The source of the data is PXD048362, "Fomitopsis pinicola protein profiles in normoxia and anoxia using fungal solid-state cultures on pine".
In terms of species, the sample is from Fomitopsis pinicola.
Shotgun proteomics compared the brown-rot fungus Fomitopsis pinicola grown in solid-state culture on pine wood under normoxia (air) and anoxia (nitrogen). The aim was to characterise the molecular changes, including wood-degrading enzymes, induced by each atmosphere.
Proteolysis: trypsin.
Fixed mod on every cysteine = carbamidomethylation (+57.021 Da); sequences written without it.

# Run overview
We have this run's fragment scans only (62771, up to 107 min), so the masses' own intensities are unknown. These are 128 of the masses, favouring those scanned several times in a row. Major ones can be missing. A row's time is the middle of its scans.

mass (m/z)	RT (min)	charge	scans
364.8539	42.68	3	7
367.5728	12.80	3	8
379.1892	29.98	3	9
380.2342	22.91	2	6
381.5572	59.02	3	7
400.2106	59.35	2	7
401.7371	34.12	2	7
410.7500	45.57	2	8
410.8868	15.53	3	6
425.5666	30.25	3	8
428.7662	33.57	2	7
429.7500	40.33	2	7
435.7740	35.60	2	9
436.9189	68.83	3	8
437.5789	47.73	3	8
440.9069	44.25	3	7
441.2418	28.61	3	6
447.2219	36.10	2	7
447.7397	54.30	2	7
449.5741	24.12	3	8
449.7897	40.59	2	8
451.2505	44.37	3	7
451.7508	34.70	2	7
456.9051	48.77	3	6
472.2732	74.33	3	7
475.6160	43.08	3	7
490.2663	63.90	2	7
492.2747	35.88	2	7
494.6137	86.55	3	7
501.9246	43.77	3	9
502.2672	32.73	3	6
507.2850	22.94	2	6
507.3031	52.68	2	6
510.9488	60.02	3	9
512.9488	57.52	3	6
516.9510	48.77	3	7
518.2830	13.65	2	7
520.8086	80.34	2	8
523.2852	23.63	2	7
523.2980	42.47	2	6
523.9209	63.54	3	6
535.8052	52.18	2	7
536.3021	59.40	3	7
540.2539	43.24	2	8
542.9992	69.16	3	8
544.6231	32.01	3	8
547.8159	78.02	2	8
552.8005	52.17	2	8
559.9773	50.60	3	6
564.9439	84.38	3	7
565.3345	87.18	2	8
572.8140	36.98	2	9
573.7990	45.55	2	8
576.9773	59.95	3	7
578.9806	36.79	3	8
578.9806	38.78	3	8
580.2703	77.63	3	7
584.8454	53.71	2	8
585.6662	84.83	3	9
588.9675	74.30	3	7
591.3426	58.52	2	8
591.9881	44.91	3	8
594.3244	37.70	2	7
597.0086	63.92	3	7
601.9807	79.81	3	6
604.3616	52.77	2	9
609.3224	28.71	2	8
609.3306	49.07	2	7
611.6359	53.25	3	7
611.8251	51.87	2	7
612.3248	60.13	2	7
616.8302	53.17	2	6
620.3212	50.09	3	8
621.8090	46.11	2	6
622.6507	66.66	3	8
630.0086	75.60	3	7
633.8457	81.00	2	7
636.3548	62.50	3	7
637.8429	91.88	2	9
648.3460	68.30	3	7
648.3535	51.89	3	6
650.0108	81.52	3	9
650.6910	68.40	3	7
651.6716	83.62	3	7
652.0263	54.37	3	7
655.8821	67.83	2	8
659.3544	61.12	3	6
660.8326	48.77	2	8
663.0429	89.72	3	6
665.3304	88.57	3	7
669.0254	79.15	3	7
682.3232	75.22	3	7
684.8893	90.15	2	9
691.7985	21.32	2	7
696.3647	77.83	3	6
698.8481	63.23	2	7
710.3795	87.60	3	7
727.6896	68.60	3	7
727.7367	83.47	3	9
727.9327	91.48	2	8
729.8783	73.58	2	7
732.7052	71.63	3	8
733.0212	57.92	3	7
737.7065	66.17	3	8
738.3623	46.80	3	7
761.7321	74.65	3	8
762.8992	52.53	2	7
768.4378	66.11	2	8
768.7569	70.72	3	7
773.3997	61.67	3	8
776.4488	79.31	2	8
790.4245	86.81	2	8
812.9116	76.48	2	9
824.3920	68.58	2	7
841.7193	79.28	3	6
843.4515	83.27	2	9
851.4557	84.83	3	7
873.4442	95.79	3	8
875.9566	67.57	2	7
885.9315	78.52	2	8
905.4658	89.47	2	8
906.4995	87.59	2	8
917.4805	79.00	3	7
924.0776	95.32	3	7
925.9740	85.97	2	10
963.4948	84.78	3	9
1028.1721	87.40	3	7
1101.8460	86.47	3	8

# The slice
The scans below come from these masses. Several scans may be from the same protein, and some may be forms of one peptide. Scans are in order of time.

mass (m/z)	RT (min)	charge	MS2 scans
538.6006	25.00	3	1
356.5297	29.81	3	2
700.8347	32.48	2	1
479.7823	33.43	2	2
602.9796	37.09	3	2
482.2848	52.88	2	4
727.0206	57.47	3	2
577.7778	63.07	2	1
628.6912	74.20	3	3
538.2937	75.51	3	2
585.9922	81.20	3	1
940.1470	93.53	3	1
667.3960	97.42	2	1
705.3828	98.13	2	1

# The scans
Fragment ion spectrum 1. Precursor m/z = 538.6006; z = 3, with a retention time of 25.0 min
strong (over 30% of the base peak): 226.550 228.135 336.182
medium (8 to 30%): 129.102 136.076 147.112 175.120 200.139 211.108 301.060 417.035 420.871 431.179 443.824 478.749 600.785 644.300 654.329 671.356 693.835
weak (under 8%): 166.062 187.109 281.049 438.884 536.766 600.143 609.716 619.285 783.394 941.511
Match: VQVSEDVADPADRGR
Estimated probability: 90%
Lower-ranked matches: -
Protein: Uncharacterized protein (FOMPIDRAFT_1118373, S8EBX1, Fomitopsis schrenkii)
Peak assignments:
- y6++, 336.182
- b2+, 228.135
- y13++, 693.835
- y12++, 644.300
- y6+, 671.356
- y9++, 478.749
- y1+, 175.120
- y11++, 600.785
- b2-NH3+, 211.108
- internal-VSED, 431.179
- a2+, 200.139
- y6-NH3+, 654.329
- internal-VS, 187.109

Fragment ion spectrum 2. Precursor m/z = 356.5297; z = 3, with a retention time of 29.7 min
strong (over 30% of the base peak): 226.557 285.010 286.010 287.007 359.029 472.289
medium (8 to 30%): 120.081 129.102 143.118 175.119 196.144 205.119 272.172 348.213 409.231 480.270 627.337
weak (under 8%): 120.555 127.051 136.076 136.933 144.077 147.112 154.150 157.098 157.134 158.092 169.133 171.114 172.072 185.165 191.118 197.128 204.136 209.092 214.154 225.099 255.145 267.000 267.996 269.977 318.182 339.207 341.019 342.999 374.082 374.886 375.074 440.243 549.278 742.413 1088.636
Match: NGVGIFAPHR
Estimated probability: 95%
Lower-ranked matches: -
Protein: Uncharacterized protein (FOMPIDRAFT_1118373, S8EBX1, Fomitopsis schrenkii)
Peak assignments:
- y3+, 409.231
- immonium F, 120.081
- y5+, 627.337
- y1+, 175.119
- y3++, 205.119
- y4+, 480.270
- b2+, 172.072
- y8-NH3++, 440.243
- y1-NH3+, 158.092
- a2+, 144.077

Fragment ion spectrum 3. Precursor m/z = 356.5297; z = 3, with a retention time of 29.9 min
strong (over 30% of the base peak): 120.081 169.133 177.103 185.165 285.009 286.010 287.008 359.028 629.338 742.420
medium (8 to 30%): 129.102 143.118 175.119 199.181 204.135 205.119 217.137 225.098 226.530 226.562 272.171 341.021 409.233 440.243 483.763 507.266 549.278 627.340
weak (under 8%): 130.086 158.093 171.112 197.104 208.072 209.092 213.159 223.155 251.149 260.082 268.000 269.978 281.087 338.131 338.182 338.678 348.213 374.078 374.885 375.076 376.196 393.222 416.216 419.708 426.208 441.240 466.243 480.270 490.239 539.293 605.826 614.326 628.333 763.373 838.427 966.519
The same precursor as scan 2 and at about the same time. The peaks in common include that scan's y1+, y3+, y3++, y4+ and y5+.
Match: NGVGIFAPHR
Estimated probability: 90%
Lower-ranked matches: -
Protein: Uncharacterized protein (FOMPIDRAFT_1118373, S8EBX1, Fomitopsis schrenkii)
Peak assignments:
- immonium F, 120.081
- y8-NH3++, 440.243
- y1+, 175.119
- y3+, 409.233
- y5+, 627.340
- y3++, 205.119
- b5+, 441.240
- y4+, 480.270
- y1-NH3+, 158.093

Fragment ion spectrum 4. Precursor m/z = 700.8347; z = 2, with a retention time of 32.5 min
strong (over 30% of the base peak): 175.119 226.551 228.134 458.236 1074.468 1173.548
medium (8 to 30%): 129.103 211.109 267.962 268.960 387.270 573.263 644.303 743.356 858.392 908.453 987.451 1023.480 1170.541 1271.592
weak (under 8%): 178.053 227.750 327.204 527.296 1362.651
Relative to scan 1, this peptide measures about 213.13 Da lighter. The peaks in common include that scan's b2+ and y1+. Moved by the same mass: that scan's y6+ to 458.236 (y4+ here).
Match: VQVSEDVADPADR
Estimated probability: 99%
Lower-ranked matches: -
Protein: Uncharacterized protein (FOMPIDRAFT_1118373, S8EBX1, Fomitopsis schrenkii)
Peak assignments:
- y4+, 458.236
- b2+, 228.134
- y11+, 1173.548
- y10+, 1074.468
- y1+, 175.119
- b2-NH3+, 211.109
- y7+, 743.356
- y9+, 987.451
- y8+, 858.392
- y6+, 644.303
- b10-NH3+, 1023.480
- y5+, 573.263
- b3+, 327.204

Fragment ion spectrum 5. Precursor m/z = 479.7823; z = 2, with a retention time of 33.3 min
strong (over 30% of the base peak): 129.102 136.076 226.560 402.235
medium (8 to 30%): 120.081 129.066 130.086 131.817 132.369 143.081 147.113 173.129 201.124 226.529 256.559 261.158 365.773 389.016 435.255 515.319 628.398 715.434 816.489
Match: AATSLLPSAK
Estimated probability: 99%
Lower-ranked matches: -
Protein: Pyrroline-5-carboxylate reductase (FOMPIDRAFT_1155032, S8ETQ1, Fomitopsis schrenkii)
Peak assignments:
- y1-H2O+, 129.102
- y4+, 402.235
- y1+, 147.113
- y5+, 515.319
- b2+, 143.081
- y6+, 628.398
- y7+, 715.434
- y8+, 816.489
- y1-NH3+, 130.086
- y2-NH3+, 201.124
- y9-H2O++, 435.255

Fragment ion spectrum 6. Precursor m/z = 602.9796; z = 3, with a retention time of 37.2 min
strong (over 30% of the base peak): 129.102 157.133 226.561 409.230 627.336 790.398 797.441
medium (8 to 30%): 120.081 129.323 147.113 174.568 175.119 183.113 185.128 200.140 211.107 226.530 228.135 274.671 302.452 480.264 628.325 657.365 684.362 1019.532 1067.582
Relative to scan 2, this peptide measures about 739.35 Da heavier. Shared peaks include scan 2's y1+, y3+, y4+ and y5+.
Match: LNPDDGKNGVGIFAPHR
Estimated probability: 99%
Lower-ranked matches: -
Protein: Uncharacterized protein (FOMPIDRAFT_1118373, S8EBX1, Fomitopsis schrenkii)
Peak assignments:
- y5+, 627.336
- y15++, 790.398
- y7+, 797.441
- y3+, 409.230
- immonium F, 120.081
- b2+, 228.135
- y4+, 480.264
- y10+, 1067.582
- y1+, 175.119
- a2+, 200.140
- b2-NH3+, 211.107
- y13++, 684.362

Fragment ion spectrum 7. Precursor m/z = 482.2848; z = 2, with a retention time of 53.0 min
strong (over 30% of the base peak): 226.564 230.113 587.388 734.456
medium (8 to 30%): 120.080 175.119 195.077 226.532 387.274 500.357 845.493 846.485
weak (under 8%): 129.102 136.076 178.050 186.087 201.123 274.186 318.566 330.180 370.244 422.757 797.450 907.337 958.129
Match: TQFSIIVR
Estimated probability: 99%
Lower-ranked matches: -
Protein: Uncharacterized protein (FOMPIDRAFT_1118373, S8EBX1, Fomitopsis schrenkii)
Peak assignments:
- y6+, 734.456
- b2+, 230.113
- y5+, 587.388
- y1+, 175.119
- y3+, 387.274
- y7-NH3+, 845.493
- immonium F, 120.080
- y4+, 500.357
- y7-H2O++, 422.757
- y3-NH3+, 370.244
- y2+, 274.186
- internal-SI, 201.123

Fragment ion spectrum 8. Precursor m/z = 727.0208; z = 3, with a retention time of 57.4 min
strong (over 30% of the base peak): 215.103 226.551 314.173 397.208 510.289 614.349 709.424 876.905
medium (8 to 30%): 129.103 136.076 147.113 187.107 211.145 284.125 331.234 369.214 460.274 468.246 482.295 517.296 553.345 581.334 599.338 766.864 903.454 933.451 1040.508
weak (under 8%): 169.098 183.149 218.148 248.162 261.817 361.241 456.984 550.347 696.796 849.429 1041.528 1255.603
Match: VDVLGYYNSQHHFEELTK
Estimated probability: 99%
Lower-ranked matches: -
Protein: Uncharacterized protein (FOMPIDRAFT_1118373, S8EBX1, Fomitopsis schrenkii)
Peak assignments:
- b2+, 215.103
- y14++, 876.905
- b3+, 314.173
- y12++, 766.864
- immonium Y, 136.076
- y8+, 1040.508
- y1+, 147.113
- y15++, 933.451
- y1-H2O+, 129.103
- y7+, 903.454
- a2+, 187.107
- y2+, 248.162
- y10+, 1255.603
- y3+, 361.241

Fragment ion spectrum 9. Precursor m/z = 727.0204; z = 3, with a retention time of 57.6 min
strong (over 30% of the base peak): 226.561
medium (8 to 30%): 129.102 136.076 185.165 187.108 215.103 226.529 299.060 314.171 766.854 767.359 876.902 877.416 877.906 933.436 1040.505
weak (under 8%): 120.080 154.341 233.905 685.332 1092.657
Same precursor as scan 8 and at about the same time. Recurring here: that scan's b2+, b3+, y8+, y12++, y14++ and y15++.
Match: VDVLGYYNSQHHFEELTK
Estimated probability: 90%
Lower-ranked matches: -
Protein: Uncharacterized protein (FOMPIDRAFT_1118373, S8EBX1, Fomitopsis schrenkii)
Peak assignments:
- b3+, 314.171
- b2+, 215.103
- immonium Y, 136.076
- y14++, 876.902
- y15++, 933.436
- y1-H2O+, 129.102
- a2+, 187.108
- y12++ isotope, 767.359
- y8+, 1040.505
- y12++, 766.854
- immonium F, 120.080
- y11++, 685.332

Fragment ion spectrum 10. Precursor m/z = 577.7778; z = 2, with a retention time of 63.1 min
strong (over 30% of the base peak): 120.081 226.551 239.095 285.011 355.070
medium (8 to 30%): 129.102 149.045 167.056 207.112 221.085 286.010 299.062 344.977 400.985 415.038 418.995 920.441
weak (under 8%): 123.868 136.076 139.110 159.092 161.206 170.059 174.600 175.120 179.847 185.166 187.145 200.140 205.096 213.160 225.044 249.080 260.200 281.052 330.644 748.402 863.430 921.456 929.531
Match: SFGDSPLEFR
Estimated probability: 90%
Lower-ranked matches: -
Protein: OsmC-like protein (FOMPIDRAFT_1113285, S8EHC6, Fomitopsis schrenkii)
Peak assignments:
- immonium F, 120.081
- a2+, 207.112
- y8+, 920.441
- y1+, 175.120
- y6+, 748.402
- y7+, 863.430

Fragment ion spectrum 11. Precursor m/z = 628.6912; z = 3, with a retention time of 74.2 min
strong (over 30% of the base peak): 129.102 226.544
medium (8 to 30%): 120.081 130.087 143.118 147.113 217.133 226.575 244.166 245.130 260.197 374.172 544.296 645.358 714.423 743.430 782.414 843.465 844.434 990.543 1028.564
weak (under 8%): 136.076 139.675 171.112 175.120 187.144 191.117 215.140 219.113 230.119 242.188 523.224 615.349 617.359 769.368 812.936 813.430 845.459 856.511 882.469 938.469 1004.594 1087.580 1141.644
Match: KLTTDLAIFVHNVGDLK
Estimated probability: 90%
Lower-ranked matches: -
Protein: Uncharacterized protein (FOMPIDRAFT_1118373, S8EBX1, Fomitopsis schrenkii)
Peak assignments:
- y1-H2O+, 129.102
- y2+, 260.197
- immonium F, 120.081
- y1+, 147.113
- y7+, 782.414
- y6+, 645.358
- y1-NH3+, 130.087
- y9+, 1028.564
- b7+, 743.430
- b2+, 242.188
- y10+, 1141.644
- y15-NH3++, 813.430
- b15++, 812.936
- b8+, 856.511

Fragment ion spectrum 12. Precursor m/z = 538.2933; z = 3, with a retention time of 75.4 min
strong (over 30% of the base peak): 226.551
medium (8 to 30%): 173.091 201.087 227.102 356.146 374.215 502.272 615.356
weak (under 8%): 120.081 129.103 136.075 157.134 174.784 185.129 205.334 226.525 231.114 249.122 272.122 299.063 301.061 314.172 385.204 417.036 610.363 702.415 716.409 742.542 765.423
Match: AEALELAAQTLQGAAR
Estimated probability: 90%
Lower-ranked matches: -
Protein: Pyrroline-5-carboxylate reductase (FOMPIDRAFT_1155032, S8ETQ1, Fomitopsis schrenkii)
Peak assignments:
- y5+, 502.272
- b2+, 201.087
- y4+, 374.215
- a2+, 173.091
- y6+, 615.356
- y7+, 716.409
- b3+, 272.122
- internal-EAL, 314.172
- b4+, 385.204

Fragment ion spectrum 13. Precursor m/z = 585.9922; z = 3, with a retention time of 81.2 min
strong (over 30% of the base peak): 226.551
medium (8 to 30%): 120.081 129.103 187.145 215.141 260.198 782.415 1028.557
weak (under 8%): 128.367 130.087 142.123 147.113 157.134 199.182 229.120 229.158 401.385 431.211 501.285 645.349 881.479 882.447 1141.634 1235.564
Against scan 11, the neutral mass is about 128.10 Da lighter. The peaks in common include scan 11's y1+, y2+, y6+, y7+, y9+ and y10+.
Match: LTTDLAIFVHNVGDLK
Estimated probability: 99%
Lower-ranked matches: -
Protein: Uncharacterized protein (FOMPIDRAFT_1118373, S8EBX1, Fomitopsis schrenkii)
Peak assignments:
- a2+, 187.145
- y9+, 1028.557
- immonium F, 120.081
- y2+, 260.198
- b2+, 215.141
- y1-H2O+, 129.103
- y7+, 782.415
- y1+, 147.113
- y6+, 645.349
- y10+, 1141.634
- y8+, 881.479
- b4+, 431.211
- y1-NH3+, 130.087
- internal-DL, 229.120

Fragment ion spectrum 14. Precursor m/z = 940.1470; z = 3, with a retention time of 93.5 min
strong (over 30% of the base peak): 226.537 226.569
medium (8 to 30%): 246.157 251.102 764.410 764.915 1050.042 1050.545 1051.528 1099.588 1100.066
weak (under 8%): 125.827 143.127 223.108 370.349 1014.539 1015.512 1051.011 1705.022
Match: SYEQIVANSALDPSRDSLADIVLDAR
Estimated probability: 60%
Lower-ranked matches: -
Protein: Rhodanese domain-containing protein (FOMPIDRAFT_1114298, S8EG88, Fomitopsis schrenkii), if the peptide is right
Peak assignments:
- y20++ isotope, 1050.545
- y14++ isotope, 764.915
- y2+, 246.157
- y14++, 764.410
- y20++, 1050.042
- y21++, 1099.588
- b2+, 251.102
- a2+, 223.108
- y19++, 1014.539

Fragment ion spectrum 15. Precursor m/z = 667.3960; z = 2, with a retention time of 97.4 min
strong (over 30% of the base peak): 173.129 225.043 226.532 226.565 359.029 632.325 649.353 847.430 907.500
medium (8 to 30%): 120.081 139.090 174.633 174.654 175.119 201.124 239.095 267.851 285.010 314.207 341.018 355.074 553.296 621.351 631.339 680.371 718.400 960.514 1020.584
Match: SIILNIFSTIGR
Estimated probability: 90%
Lower-ranked matches: -
Protein: Pyrroline-5-carboxylate reductase (FOMPIDRAFT_1155032, S8ETQ1, Fomitopsis schrenkii)
Peak assignments:
- y8+, 907.500
- a2+, 173.129
- y9+, 1020.584
- b3+, 314.207
- b2+, 201.124
- immonium F, 120.081
- y1+, 175.119
- y6+, 680.371

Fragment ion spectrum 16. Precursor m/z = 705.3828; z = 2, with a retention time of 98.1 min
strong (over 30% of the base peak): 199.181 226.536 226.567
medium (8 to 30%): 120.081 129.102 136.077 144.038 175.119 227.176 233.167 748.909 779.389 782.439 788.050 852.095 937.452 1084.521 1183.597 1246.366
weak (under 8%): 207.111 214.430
Match: IIVFGTDVFGWR
Estimated probability: 90%
Lower-ranked matches: -
Protein: Dienelactone hydrolase domain-containing protein (FOMPIDRAFT_1023341, S8E8A5, Fomitopsis schrenkii)
Peak assignments:
- a2+, 199.181
- y8+, 937.452
- b2+, 227.176
- immonium F, 120.081
- y9+, 1084.521
- y10+, 1183.597
- y1+, 175.119
- y6+, 779.389

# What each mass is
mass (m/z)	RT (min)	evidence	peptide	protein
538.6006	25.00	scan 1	VQVSEDVADPADRGR	Uncharacterized protein (S8EBX1)
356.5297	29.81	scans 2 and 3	NGVGIFAPHR	Uncharacterized protein (S8EBX1)
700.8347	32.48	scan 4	VQVSEDVADPADR	Uncharacterized protein (S8EBX1)
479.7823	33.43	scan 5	AATSLLPSAK	Pyrroline-5-carboxylate reductase (S8ETQ1)
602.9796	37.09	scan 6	LNPDDGKNGVGIFAPHR	Uncharacterized protein (S8EBX1)
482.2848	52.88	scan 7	TQFSIIVR	Uncharacterized protein (S8EBX1)
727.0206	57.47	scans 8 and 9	VDVLGYYNSQHHFEELTK	Uncharacterized protein (S8EBX1)
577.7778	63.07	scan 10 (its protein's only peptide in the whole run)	SFGDSPLEFR	OsmC-like protein (S8EHC6) (rests on one peptide)
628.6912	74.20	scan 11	KLTTDLAIFVHNVGDLK	Uncharacterized protein (S8EBX1)
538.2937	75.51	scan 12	AEALELAAQTLQGAAR	Pyrroline-5-carboxylate reductase (S8ETQ1)
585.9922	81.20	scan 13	LTTDLAIFVHNVGDLK	Uncharacterized protein (S8EBX1)
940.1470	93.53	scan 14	SYEQIVANSALDPSRDSLADIVLDAR (uncertain)	Rhodanese domain-containing protein (S8EG88), if the peptide is right
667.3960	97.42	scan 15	SIILNIFSTIGR	Pyrroline-5-carboxylate reductase (S8ETQ1)
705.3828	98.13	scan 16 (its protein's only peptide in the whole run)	IIVFGTDVFGWR	Dienelactone hydrolase domain-containing protein (S8E8A5) (rests on one peptide)

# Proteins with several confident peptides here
- Scans 1, 2, 3, 4, 6, 7, 8, 9, 11 and 13: 8 peptides of Uncharacterized protein (FOMPIDRAFT_1118373, S8EBX1, Fomitopsis schrenkii). These scans cover residues 77-94, 98-114, 125-132, 146-162 and 319-333 of its 377 residues.
- Scans 5, 12 and 15: 3 peptides of Pyrroline-5-carboxylate reductase (FOMPIDRAFT_1155032, S8ETQ1, Fomitopsis schrenkii). These scans cover residues 29-38, 187-198 and 240-255 of its 314 residues.